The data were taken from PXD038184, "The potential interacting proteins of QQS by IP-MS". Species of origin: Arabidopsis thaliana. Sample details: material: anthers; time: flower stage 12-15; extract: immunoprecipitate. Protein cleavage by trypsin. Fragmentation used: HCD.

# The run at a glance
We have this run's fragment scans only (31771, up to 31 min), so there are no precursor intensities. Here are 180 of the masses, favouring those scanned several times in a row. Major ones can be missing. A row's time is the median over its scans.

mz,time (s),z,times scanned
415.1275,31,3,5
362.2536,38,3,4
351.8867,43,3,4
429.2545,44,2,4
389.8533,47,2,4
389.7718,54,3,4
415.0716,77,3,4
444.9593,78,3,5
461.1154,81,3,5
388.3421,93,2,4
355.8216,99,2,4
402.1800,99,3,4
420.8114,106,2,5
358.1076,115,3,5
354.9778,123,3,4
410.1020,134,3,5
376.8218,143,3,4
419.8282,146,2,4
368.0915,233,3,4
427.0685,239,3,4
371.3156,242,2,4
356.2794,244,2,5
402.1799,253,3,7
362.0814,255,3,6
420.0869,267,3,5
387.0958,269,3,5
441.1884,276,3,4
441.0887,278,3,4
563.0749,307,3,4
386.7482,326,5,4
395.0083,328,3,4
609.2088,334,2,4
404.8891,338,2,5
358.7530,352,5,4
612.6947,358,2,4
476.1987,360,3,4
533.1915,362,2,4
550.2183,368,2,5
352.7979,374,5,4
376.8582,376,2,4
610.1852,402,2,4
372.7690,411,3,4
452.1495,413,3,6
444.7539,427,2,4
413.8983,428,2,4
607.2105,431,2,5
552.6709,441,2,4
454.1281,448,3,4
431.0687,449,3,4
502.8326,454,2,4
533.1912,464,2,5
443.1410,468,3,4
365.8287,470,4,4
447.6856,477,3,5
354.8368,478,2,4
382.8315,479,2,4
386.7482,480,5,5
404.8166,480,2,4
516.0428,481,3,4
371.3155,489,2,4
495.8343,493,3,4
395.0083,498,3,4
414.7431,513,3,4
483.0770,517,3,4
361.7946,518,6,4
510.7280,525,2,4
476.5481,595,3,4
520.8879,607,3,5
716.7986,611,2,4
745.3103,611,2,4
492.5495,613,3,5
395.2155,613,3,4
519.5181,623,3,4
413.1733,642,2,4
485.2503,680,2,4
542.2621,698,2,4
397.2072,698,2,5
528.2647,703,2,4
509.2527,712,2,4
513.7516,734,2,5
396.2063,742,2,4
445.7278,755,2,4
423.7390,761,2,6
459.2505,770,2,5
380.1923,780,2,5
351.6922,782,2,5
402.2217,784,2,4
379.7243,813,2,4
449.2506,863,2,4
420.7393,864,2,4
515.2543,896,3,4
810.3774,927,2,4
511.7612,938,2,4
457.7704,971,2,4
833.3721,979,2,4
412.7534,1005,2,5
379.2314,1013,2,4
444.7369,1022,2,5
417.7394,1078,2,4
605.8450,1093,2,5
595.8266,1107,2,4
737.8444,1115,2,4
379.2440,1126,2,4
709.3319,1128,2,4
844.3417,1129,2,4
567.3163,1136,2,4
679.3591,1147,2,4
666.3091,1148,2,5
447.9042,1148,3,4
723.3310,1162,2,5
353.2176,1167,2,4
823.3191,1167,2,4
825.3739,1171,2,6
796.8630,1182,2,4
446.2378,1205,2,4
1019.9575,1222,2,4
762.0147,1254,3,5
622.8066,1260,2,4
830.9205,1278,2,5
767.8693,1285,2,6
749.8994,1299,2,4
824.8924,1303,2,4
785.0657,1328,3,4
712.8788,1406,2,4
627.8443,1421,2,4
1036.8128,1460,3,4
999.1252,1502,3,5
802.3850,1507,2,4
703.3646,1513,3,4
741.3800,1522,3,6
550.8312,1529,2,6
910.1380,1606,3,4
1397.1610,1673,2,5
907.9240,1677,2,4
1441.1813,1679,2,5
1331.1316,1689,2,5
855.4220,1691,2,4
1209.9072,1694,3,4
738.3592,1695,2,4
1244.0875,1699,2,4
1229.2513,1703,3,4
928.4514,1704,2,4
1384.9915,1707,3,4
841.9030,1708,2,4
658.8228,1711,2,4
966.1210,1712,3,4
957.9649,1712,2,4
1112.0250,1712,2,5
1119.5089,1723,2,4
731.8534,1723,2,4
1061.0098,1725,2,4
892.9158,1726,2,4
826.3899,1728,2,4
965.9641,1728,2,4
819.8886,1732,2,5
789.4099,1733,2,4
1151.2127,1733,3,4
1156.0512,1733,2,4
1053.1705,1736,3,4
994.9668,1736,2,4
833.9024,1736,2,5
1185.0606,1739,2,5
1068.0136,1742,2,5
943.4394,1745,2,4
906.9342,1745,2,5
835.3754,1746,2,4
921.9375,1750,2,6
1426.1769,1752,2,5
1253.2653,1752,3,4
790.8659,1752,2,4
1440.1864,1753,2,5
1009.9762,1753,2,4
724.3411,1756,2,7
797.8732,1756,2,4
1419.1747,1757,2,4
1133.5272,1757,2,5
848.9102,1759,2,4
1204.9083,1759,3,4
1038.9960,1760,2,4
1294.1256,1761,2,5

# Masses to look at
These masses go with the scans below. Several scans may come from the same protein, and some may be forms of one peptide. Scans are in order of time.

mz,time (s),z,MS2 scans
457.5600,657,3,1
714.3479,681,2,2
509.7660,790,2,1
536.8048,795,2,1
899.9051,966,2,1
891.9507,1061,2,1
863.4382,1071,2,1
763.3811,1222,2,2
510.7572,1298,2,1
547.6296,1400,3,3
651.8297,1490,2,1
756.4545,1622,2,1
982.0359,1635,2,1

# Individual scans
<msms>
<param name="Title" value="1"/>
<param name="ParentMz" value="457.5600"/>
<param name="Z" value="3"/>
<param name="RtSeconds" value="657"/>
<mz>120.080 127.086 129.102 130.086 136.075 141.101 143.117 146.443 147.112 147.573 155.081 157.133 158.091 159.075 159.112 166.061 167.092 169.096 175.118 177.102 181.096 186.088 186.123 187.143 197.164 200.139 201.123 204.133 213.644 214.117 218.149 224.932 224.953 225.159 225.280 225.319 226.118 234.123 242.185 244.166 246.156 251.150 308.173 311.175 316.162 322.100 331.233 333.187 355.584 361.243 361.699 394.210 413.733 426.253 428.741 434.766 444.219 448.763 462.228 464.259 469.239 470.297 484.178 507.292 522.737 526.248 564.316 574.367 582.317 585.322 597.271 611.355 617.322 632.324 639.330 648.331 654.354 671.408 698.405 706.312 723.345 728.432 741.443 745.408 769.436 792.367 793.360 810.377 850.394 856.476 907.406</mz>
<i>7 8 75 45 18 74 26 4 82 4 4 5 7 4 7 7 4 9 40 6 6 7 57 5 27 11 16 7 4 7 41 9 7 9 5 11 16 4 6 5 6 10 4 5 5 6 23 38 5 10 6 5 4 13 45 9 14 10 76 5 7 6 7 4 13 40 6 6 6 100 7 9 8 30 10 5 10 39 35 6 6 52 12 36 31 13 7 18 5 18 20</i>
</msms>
Sequences that fit:
- NVIHGSDSVESAR (99%)
Peaks accounted for:
ion	m/z
y1-17	158.091
y1	175.118
a2	186.123
b2	214.117
y2	246.156
IHG internal	308.173
y3-17	316.162
y3	333.187
y4-18	444.219
y4	462.228
b4	464.259
y10(2+)	522.737
y6	648.331
b7-17	706.312
b7	723.345
b8-18	792.367
b8-17	793.360
b8	810.377
y8	850.394
y9	907.406

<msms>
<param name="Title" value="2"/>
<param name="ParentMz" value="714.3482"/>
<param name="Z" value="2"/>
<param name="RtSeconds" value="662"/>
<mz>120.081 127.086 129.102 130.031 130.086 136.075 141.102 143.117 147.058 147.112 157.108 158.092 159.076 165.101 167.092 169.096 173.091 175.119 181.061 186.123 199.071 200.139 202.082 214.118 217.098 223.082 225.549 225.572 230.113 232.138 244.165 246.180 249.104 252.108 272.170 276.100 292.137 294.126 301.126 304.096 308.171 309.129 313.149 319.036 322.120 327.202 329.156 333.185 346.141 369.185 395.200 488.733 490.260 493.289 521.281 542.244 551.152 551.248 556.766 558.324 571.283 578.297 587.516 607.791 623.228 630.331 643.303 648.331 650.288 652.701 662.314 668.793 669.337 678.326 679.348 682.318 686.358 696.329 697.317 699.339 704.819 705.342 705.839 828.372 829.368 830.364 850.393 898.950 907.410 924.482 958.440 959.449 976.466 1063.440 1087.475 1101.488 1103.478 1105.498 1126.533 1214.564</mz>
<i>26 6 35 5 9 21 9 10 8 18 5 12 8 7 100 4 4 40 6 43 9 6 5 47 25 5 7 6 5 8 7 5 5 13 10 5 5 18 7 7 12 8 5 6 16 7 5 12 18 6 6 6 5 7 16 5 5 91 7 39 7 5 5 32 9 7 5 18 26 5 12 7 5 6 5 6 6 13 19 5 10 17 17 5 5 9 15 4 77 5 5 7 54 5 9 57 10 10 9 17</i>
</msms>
Against scan 1, this peptide measures about 57.02 Da heavier. Recurring here: scan 1's b2, y1, y3, y6, y8 and y9. Moved by the same mass, divided by the ion's charge: that scan's b4 to 521.281, y10(2+) to 551.248.
Sequences that fit:
- NVIH[+57.0215]GSDSVESAR (90%)
Peaks accounted for:
ion	m/z
y1-18	157.108
y1-17	158.092
y1	175.119
a2	186.123
b2	214.118
b3	327.202
y3	333.185
a4	493.289
b4	521.281
y10-18(2+)	542.244
y10(2+)	551.248
b5	578.297
y11(2+)	607.791
y6	648.331
precursor-18(2+)	705.342
precursor-17(2+)	705.839
y8	850.393
y9	907.410
y10	1101.488
y11	1214.564

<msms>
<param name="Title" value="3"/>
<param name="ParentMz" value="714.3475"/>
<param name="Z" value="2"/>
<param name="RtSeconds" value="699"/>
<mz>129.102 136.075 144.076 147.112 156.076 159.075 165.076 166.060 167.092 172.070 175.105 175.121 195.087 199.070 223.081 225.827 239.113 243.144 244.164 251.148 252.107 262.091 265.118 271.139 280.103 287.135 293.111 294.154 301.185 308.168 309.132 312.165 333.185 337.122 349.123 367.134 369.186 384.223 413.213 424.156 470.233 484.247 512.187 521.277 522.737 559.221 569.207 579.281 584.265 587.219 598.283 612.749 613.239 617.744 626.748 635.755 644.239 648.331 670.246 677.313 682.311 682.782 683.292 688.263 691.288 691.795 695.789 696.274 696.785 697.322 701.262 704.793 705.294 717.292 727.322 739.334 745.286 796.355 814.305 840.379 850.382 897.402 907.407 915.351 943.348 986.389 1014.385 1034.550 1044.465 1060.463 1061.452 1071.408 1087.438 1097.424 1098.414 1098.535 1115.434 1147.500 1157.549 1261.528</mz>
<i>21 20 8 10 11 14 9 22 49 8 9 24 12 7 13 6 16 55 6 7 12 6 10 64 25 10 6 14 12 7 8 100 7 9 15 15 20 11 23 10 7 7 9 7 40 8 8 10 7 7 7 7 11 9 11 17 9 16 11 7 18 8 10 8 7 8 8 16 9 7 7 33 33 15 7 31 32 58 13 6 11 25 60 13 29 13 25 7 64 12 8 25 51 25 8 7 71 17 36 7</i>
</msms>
The same precursor as scan 2. A modification may sit on another residue here, which would move the fragments between the two sites. Shared peaks include scan 2's b4, y1, y3, y6, y8 and y9.
Sequences that fit:
- [+57.0215]-NVIHGSDSVESAR (80%)
- other (20%)
Peaks accounted for:
ion	m/z
a1	144.076
b1	172.070
y1	175.121
a2	243.144
b2	271.139
IHG internal	308.168
y3	333.185
b3	384.223
b4	521.277
y10(2+)	522.737
y11(2+)	579.281
y6	648.331
y8	850.382
y9	907.407
y10	1044.465
y11	1157.549

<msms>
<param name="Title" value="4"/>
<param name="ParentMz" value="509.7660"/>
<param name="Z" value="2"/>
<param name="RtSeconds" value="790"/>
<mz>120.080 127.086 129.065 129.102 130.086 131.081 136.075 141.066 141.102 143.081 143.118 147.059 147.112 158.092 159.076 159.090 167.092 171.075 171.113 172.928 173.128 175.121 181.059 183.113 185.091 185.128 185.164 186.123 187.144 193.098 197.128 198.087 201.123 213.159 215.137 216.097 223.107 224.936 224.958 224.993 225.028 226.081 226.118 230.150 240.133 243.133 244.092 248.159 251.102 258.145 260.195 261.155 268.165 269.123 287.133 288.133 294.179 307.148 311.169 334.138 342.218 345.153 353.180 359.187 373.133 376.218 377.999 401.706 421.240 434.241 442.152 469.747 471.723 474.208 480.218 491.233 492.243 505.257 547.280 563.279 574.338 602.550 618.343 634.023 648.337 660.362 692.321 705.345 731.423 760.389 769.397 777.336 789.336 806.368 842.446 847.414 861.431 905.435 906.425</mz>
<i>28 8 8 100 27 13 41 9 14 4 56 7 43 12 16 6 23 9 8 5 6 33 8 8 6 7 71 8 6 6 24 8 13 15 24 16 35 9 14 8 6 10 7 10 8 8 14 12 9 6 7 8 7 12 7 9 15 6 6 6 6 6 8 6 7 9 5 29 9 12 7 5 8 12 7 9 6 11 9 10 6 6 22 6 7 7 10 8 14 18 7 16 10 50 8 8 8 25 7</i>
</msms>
Sequences that fit:
- IVNEEC[+71.0371]LK (90%)
Peaks accounted for:
ion	m/z
y1-18	129.102
y1-17	130.086
y1	147.112
a2	185.164
b2	213.159
y2	260.195
NEE internal	373.133
y3	434.241
y4	563.279
y5	692.321
y6-17	789.336
y6	806.368
y7	905.435

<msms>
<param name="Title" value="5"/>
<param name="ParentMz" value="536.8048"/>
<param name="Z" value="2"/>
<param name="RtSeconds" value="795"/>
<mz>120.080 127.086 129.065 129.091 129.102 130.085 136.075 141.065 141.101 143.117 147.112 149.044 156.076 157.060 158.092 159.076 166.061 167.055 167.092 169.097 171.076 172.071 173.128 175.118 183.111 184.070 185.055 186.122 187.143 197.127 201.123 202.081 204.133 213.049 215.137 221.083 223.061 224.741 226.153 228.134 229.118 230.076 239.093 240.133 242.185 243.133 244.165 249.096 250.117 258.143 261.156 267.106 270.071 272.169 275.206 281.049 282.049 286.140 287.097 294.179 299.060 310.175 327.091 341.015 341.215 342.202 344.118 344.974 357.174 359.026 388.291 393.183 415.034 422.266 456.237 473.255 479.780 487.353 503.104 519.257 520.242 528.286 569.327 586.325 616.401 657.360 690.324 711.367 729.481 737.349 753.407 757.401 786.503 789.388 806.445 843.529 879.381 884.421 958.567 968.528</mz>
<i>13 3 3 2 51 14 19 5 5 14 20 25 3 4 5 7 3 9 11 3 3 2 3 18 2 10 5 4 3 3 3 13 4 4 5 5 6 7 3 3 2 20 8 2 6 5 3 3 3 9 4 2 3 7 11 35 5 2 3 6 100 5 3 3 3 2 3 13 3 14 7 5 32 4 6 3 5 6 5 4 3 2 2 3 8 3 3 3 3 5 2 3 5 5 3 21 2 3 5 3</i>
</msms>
Sequences that fit:
- NDGGLEVIKK (99%)
Peaks accounted for:
ion	m/z
y1-18	129.102
y1-17	130.085
y1	147.112
a2	202.081
b2-17	213.049
GGL internal	228.134
b2	230.076
b3-17	270.071
y2	275.206
b3	287.097
b4-17	327.091
LEV internal	342.202
b4	344.118
GGLE internal	357.174
y3	388.291
y8(2+)	422.266
y9(2+)	479.780
y4	487.353
precursor-17(2+)	528.286
y5	616.401
y6	729.481
y7	786.503
y8	843.529

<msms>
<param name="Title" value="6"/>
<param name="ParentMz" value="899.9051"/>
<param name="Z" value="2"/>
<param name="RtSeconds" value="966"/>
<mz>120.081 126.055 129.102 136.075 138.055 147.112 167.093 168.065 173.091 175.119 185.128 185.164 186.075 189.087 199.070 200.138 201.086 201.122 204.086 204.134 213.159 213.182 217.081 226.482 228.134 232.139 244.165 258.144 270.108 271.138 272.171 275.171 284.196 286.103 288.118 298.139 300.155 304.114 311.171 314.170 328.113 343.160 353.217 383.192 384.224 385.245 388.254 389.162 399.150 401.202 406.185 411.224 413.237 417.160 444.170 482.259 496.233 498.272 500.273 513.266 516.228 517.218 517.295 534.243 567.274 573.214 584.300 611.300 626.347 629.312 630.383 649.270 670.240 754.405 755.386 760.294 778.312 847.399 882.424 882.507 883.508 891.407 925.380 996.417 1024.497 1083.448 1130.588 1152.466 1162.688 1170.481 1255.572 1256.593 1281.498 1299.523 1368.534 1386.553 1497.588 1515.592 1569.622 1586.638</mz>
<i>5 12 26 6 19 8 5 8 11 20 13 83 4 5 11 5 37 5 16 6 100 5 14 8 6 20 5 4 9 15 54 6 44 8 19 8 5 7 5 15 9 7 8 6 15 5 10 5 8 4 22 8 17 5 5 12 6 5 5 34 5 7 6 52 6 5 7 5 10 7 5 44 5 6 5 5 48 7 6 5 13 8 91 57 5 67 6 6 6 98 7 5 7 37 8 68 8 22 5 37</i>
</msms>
Sequences that fit:
- VLAESESSAFEDQC[+71.0371]GR (90%)
Peaks accounted for:
ion	m/z
immonium F	120.081
AE-28 internal	173.091
y1	175.119
LA internal	185.128
a2	185.164
ES-28 internal	189.087
ES-18 internal	199.070
AE internal	201.086
b2	213.159
ES internal	217.081
y2	232.139
AES-18 internal	270.108
b3	284.196
SES-18 internal	286.103
AES internal	288.118
SES internal	304.114
LAE internal	314.170
a4	385.245
y3-17	389.162
LAES internal	401.202
y3	406.185
b4	413.237
AESE internal	417.160
b5-18	482.259
b5	500.273
y4-17	517.218
y4	534.243
b6-18	611.300
b6	629.312
y5	649.270
y6-18	760.294
y6	778.312
y7	925.380
y8	996.417
y9	1083.448
y10-18	1152.466
y10	1170.481
y11	1299.523
y12-18	1368.534
y12	1386.553
y13-18	1497.588
y13	1515.592
y14	1586.638

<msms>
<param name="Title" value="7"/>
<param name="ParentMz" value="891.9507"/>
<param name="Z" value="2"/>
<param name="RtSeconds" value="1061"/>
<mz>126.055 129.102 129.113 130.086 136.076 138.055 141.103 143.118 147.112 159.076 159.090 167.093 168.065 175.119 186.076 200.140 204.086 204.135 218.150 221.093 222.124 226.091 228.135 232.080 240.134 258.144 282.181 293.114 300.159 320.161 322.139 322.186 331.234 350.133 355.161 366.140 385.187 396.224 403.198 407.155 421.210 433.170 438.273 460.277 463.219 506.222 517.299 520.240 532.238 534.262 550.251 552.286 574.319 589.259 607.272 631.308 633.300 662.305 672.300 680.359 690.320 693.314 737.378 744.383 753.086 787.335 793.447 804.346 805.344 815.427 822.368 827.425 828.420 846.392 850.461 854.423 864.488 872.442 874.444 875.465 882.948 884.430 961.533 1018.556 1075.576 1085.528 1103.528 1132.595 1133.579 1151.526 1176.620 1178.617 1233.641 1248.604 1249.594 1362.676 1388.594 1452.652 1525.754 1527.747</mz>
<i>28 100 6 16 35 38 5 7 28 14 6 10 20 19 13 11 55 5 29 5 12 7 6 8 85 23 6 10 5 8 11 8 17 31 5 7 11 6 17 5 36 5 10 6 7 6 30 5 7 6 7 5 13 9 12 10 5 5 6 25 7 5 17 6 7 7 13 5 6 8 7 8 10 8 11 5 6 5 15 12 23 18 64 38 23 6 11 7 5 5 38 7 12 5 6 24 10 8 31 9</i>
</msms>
Sequences that fit:
- EKYE[+57.0215]TNPALYGELAK (75%)
- other (25%)
Peaks accounted for:
ion	m/z
y1-18	129.102
y1-17	130.086
immonium Y	136.076
y1	147.112
y2-18	200.140
y2	218.150
YG internal	221.093
b2-18	240.134
b2	258.144
PAL internal	282.181
YE[+57.0215]-28 internal	322.139
y3	331.234
YE[+57.0215] internal	350.133
NPAL internal	396.224
b3-18	403.198
b3	421.210
y4	460.277
LYGE internal	463.219
y5	517.299
b4-18	589.259
b4	607.272
PALYGE internal	631.308
b11(2+)	662.305
y6	680.359
b5-18	690.320
y7	793.447
b6-18	804.346
b6-17	805.344
b6	822.368
y14(2+)	827.425
y8	864.488
precursor-18(2+)	882.948
y9	961.533
y10	1075.576
b9-18	1085.528
b9	1103.528
y11	1176.620
b10-18	1248.604
y12	1362.676
b12	1452.652
y13	1525.754

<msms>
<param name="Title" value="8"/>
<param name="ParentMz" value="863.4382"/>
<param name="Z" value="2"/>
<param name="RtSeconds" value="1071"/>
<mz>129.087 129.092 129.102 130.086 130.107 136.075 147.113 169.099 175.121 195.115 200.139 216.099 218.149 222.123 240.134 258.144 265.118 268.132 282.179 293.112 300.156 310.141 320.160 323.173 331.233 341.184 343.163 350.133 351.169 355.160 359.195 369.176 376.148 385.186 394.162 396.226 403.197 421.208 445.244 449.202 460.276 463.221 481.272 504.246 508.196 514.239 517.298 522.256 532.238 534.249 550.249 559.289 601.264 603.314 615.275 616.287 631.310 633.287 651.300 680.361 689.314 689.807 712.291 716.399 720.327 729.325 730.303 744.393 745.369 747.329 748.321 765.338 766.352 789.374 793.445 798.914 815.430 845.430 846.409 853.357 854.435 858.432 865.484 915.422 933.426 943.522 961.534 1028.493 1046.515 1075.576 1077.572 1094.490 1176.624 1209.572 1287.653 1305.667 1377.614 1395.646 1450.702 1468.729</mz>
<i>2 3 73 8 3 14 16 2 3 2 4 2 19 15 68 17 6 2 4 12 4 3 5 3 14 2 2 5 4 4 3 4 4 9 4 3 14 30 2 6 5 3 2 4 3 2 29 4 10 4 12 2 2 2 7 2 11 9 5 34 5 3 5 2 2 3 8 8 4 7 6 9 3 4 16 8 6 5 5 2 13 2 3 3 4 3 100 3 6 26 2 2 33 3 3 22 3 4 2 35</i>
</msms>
Sequences that fit:
- EKYETNPALYGELAK (99%)
Peaks accounted for:
ion	m/z
y1-18	129.102
y1-17	130.086
y1-18 iso1	130.107
immonium Y	136.075
y1	147.113
PA internal	169.099
y2-18	200.139
TN internal	216.099
y2	218.149
b2-18	240.134
b2	258.144
YE-28 internal	265.118
PAL internal	282.179
YE internal	293.112
GEL internal	300.156
y3	331.233
YGE internal	350.133
YET-18 internal	376.148
YET internal	394.162
NPAL internal	396.226
b3-18	403.197
b3	421.208
PALY internal	445.244
y4	460.276
LYGE internal	463.221
y9(2+)	481.272
y5	517.298
a4	522.256
b4-18	532.238
b4	550.249
PALYGE internal	631.310
b5-18	633.287
b5	651.300
y6	680.361
b12-18(2+)	689.314
b12-17(2+)	689.807
b6-18	747.329
b6-17	748.321
b6	765.338
y7	793.445
y14(2+)	798.914
precursor-18(2+)	854.435
b8-18	915.422
b8	933.426
y9-18	943.522
y9	961.534
b9	1046.515
y10	1075.576
y11	1176.624
b10	1209.572
y12-18	1287.653
y12	1305.667
b12	1395.646
y13	1468.729

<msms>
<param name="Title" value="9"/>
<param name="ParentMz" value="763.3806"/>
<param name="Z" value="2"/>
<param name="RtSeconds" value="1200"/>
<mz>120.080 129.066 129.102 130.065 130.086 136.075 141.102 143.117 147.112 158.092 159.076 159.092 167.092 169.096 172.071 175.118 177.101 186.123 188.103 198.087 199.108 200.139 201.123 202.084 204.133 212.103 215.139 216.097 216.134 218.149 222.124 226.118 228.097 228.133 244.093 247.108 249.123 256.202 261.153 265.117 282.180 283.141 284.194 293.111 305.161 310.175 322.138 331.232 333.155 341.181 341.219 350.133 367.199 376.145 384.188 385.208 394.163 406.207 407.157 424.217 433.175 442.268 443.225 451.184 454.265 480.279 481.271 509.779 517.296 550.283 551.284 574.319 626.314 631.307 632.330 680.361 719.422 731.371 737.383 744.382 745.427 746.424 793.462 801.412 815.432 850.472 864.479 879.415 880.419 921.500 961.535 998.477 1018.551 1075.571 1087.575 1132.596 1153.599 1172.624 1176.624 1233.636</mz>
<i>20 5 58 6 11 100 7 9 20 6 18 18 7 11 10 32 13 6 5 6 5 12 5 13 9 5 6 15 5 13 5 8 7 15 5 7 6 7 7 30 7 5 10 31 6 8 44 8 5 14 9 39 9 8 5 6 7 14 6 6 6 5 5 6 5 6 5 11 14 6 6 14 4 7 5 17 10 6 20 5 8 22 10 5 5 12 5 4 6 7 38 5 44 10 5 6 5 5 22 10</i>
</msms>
Relative to scan 8, this peptide measures about 200.12 Da lighter. Shared peaks include that scan's y1, y2 and y3.
Sequences that fit:
- YETNPALYGE[+57.0215]LAK (65%)
- [+57.0215]-YETNPALYGELAK (15%)
- YE[+57.0215]TNPALYGELAK (5%)
The peaks do not settle the modification site.
Fragments explained for the leading candidate:
ion	m/z
y1-18	129.102
y1-17	130.086
immonium Y	136.075
y1	147.112
y2-18	200.139
y2-17	201.123
y2	218.149
a2	265.117
PAL internal	282.180
NPA internal	283.141
b2	293.111
y3	331.232
b3-18	376.145
TNPA internal	384.188
b3	394.163
YGE[+57.0215] internal	407.157
y9(2+)	509.779
y4	517.296
y5	574.319
y6	737.383
y7	850.472
y8	921.500
y9	1018.551
y10	1132.596
y11	1233.636

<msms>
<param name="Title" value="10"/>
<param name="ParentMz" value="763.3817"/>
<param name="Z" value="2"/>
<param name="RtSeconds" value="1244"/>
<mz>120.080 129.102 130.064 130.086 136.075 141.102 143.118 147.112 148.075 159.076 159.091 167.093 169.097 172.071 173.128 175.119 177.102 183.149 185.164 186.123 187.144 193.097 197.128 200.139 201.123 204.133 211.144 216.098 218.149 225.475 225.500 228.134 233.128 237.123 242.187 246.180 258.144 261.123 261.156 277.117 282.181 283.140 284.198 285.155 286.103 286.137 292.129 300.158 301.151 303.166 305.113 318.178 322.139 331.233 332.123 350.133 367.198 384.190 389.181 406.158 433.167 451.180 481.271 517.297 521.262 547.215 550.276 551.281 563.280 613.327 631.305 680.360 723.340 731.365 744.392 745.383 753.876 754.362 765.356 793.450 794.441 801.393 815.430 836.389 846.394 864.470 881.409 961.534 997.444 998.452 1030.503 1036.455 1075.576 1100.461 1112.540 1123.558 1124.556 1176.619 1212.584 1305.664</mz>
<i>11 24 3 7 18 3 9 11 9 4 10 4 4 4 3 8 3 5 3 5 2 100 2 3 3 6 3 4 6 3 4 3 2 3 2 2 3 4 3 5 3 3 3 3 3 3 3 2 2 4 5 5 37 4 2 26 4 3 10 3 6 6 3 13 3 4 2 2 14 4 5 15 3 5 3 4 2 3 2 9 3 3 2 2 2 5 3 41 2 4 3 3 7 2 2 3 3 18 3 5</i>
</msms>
Against scan 8, the neutral mass is about 200.11 Da lighter. The peaks in common include that scan's y5, y6, y7, y9, y9(2+), y10, y11 and y12. Moved by the same mass: scan 8's b4 to 350.133 (b2 here), b5 to 451.180 (b3 here), b9 to 846.394 (b7 here).
Sequences that fit:
- [+57.0215]-YETNPALYGELAK (85%)
- other (15%)
Peaks accounted for:
ion	m/z
y1-18	129.102
y1-17	130.086
immonium Y	136.075
PA-28 internal	141.102
y1	147.112
PA internal	169.097
a1	193.097
y2-18	200.139
y2-17	201.123
TN internal	216.098
y2	218.149
PAL internal	282.181
NPA internal	283.140
a2	322.139
y3	331.233
b2-18	332.123
b2	350.133
b3-18	433.167
b3	451.180
y9(2+)	481.271
y5	517.297
b4-18	547.215
PALYGE internal	631.305
y6	680.360
precursor-18(2+)	754.362
y7	793.450
b7	846.394
y8	864.470
y9	961.534
y10	1075.576
y11	1176.619
y12	1305.664

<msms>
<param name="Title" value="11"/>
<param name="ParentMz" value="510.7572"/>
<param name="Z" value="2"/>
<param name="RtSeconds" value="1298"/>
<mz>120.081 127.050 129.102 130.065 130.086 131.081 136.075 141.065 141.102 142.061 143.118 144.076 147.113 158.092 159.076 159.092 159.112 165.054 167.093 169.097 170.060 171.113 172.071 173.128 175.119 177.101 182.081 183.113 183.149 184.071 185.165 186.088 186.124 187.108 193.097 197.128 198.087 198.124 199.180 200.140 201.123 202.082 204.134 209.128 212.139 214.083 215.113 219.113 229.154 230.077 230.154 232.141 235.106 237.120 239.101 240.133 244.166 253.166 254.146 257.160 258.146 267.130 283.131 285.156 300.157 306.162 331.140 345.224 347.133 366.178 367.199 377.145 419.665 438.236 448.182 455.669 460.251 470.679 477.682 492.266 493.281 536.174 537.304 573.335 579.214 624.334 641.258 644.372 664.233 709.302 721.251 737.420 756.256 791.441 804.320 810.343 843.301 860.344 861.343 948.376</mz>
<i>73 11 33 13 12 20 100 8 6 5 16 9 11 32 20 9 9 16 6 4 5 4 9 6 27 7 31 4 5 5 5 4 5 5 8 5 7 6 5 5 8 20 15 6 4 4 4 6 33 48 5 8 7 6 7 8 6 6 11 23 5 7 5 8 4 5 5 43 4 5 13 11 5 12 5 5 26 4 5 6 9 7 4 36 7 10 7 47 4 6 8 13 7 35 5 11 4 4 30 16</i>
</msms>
Sequences that fit:
- [+57.0215]-GDFAIDIGR (65%)
- GD[+57.0215]FAIDIGR (10%)
- other (25%)
The peaks do not settle the modification site.
Fragments explained for the leading candidate:
ion	m/z
immonium F	120.081
y1-17	158.092
y1	175.119
a2	202.082
y2-17	215.113
b2	230.077
y2	232.141
AID internal	300.157
y3	345.224
b3	377.145
b4	448.182
y4	460.251
y5	573.335
y6	644.372
y7	791.441

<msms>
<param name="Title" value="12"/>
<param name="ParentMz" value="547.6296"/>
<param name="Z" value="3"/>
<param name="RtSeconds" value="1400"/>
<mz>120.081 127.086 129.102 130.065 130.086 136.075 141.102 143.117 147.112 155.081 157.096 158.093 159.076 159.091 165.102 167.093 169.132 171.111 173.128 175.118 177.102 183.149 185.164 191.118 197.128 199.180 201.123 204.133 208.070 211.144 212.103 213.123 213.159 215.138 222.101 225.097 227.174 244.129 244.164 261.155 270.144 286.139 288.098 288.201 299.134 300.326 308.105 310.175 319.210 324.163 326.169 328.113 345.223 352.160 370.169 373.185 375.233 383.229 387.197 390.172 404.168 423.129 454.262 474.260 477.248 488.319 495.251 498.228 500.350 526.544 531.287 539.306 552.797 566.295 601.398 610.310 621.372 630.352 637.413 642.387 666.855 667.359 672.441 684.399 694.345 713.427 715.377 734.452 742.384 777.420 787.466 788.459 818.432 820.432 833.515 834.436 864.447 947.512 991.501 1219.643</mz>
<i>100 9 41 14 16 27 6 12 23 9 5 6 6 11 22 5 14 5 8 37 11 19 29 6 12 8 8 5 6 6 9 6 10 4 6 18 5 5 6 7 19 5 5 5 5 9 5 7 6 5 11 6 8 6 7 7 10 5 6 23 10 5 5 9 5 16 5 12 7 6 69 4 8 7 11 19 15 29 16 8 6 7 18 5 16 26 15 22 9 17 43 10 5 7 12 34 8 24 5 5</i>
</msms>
Sequences that fit:
- PVPNSAQLGFVGEVAR (99%)
Peaks accounted for:
ion	m/z
immonium F	120.081
y1-17	158.093
a2	169.132
y1	175.118
b2	197.128
VGE internal	286.139
PNS internal	299.134
y3	345.223
PNSA internal	370.169
y4	474.260
b5-18	477.248
b5	495.251
PNSAQ internal	498.228
y5	531.287
b6	566.295
y6	630.352
b7	694.345
y7	777.420
y8	834.436
b9	864.447
y9	947.512

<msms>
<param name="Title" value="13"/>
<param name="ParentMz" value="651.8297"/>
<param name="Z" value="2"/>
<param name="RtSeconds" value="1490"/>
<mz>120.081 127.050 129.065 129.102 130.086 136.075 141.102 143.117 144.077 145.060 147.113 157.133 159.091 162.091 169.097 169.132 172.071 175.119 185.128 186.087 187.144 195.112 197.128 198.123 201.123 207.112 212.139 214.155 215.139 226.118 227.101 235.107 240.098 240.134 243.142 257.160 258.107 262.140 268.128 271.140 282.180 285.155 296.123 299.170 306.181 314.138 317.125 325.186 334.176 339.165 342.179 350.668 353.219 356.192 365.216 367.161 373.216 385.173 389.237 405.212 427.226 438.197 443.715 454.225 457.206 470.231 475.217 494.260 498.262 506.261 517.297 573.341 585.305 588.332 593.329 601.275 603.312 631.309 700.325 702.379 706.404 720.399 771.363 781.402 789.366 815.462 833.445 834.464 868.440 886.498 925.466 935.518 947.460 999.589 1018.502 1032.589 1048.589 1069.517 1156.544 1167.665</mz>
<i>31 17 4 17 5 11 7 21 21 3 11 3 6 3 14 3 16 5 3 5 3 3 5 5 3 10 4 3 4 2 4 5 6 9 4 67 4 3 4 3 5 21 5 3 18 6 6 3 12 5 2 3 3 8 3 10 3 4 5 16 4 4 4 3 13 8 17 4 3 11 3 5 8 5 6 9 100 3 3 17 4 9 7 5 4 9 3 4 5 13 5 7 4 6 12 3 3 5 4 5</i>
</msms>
Sequences that fit:
- [+57.0215]-NIANMVPPFDK (90%)
Peaks accounted for:
ion	m/z
immonium F	120.081
y1-18	129.102
y1-17	130.086
a1	144.077
y1	147.113
IA-28 internal	157.133
VP-28 internal	169.132
b1	172.071
IA internal	185.128
AN internal	186.087
PP internal	195.112
VP internal	197.128
a2	257.160
y2	262.140
b2-17	268.128
b2	285.155
IAN internal	299.170
ANM internal	317.125
b3-17	339.165
PPF internal	342.179
b3	356.192
PPFD internal	457.206
b4	470.231
y4	506.261
y5-18	585.305
b5	601.275
y5	603.312
y6	702.379
y8	947.460
y9	1018.502
b10	1156.544

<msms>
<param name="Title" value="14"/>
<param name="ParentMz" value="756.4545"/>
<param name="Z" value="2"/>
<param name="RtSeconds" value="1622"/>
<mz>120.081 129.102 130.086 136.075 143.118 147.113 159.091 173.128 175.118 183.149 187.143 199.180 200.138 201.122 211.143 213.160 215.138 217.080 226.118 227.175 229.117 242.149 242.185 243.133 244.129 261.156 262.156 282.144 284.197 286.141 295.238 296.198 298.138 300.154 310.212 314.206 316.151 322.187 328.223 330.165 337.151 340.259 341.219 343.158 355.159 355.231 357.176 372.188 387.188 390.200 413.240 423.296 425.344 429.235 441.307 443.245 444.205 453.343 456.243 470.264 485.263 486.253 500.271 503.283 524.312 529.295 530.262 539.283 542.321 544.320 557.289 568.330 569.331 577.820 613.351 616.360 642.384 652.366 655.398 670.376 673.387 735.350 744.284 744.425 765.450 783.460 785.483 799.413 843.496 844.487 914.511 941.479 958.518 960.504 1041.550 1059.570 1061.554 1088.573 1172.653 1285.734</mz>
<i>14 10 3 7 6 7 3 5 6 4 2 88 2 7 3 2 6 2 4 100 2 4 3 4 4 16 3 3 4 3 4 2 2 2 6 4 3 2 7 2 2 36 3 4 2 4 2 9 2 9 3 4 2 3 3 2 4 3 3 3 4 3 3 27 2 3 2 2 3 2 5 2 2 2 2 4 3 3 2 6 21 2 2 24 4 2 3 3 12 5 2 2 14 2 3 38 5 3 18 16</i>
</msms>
Sequences that fit:
- LILLTDVAGILENK (99%)
Peaks accounted for:
ion	m/z
y1-18	129.102
y1-17	130.086
y1	147.113
LT-28 internal	187.143
a2	199.180
LT internal	215.138
TD internal	217.080
b2	227.175
AGI internal	242.149
LE internal	243.133
y2-17	244.129
y2	261.156
GIL internal	284.197
DVA internal	286.141
TDV-18 internal	298.138
LLT-18 internal	310.212
TDV internal	316.151
LLT internal	328.223
LTD internal	330.165
b3	340.259
VAGI internal	341.219
DVAG internal	343.158
AGIL internal	355.231
LEN internal	357.176
y3-18	372.188
TDVA internal	387.188
y3	390.200
y8-18(2+)	413.240
LTDV internal	429.235
ILLT internal	441.307
b4	453.343
ILEN internal	470.264
y4-17	486.253
y4	503.283
y11-18(2+)	577.820
y5	616.360
y6	673.387
y7	744.425
y8	843.496
y9	958.518
y10-18	1041.550
y10	1059.570
y11	1172.653
y12	1285.734

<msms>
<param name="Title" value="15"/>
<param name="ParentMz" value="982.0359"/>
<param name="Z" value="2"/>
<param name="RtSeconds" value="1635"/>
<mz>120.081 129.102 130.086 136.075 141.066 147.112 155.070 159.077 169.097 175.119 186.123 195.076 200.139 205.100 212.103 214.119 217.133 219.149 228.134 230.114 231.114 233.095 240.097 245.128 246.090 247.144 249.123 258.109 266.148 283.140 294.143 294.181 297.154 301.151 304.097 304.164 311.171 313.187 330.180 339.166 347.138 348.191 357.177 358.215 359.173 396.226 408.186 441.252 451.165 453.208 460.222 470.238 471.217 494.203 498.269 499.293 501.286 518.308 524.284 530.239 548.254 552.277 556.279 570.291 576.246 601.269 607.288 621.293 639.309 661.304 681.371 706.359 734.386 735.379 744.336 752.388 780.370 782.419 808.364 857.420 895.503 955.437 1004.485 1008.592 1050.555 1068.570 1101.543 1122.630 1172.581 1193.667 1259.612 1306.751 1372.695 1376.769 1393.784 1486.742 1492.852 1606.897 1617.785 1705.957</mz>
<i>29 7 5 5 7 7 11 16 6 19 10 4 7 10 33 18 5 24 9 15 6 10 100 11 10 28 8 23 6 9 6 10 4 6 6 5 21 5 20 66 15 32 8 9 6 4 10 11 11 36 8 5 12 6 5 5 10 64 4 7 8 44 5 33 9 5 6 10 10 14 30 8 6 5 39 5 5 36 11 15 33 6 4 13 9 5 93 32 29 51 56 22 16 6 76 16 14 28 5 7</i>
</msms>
Sequences that fit:
- E[+57.0215]AVNVSLANLLTYPFVR (65%)
- other (35%)
Peaks accounted for:
ion	m/z
immonium F	120.081
immonium Y	136.075
a1	159.077
y1	175.119
VN-28 internal	186.123
NL-28 internal	200.139
VN internal	214.119
PF-28 internal	217.133
FV-28 internal	219.149
NL internal	228.134
a2	230.114
b2-18	240.097
PF internal	245.128
FV internal	247.144
b2	258.109
NVS-18 internal	283.140
NVS internal	301.151
VNV internal	313.187
b3-18	339.166
b3	357.177
b4-18	453.208
b4	471.217
y4-17	501.286
y4	518.308
b5-18	552.277
b5	570.291
b6-18	639.309
y5	681.371
b7-18	752.388
y6	782.419
y7	895.503
y8	1008.592
b10-18	1050.555
b10	1068.570
y9	1122.630
y10	1193.667
y11	1306.751
y12-17	1376.769
y12	1393.784
y13	1492.852
y14	1606.897
y15	1705.957

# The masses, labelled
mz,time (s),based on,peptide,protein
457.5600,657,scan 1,NVIHGSDSVESAR,NDK1
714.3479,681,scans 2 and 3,NVIH[+57.0215]GSDSVESAR,NDK1
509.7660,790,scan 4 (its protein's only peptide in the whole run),IVNEEC[+71.0371]LK,BS (rests on one peptide)
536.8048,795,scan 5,NDGGLEVIKK,GLN1-3
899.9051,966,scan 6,VLAESESSAFEDQC[+71.0371]GR,BCA2
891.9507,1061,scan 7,EKYE[+57.0215]TNPALYGELAK (uncertain),"BCA2 (or a close relative), if the peptide is right"
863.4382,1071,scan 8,EKYETNPALYGELAK,BCA2 (or a close relative)
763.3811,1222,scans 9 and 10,[+57.0215]-YETNPALYGELAK,BCA2 (or a close relative)
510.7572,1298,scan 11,[+57.0215]-GDFAIDIGR (uncertain),"NDK1, if the peptide is right"
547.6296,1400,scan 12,PVPNSAQLGFVGEVAR,NAGK
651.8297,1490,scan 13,[+57.0215]-NIANMVPPFDK,BCA2 (or a close relative)
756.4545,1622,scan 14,LILLTDVAGILENK,NAGK
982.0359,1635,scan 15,E[+57.0215]AVNVSLANLLTYPFVR (uncertain),"BCA2 (or a close relative), if the peptide is right"

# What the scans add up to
- Scans 6, 8, 9, 10 and 13: 4 peptides of Beta carbonic anhydrase 2, chloroplastic (BCA2, P42737). These scans cover residues 137-151, 185-195 and 259-274 of its 331 residues. 3 of the peptides could also come from a close relative. Scans 7 and 15 may belong here too.
- Scans 12 and 14: 2 peptides of Acetylglutamate kinase, chloroplastic (NAGK, Q9SCL7). These scans cover residues 196-211 and 261-274 of its 347 residues.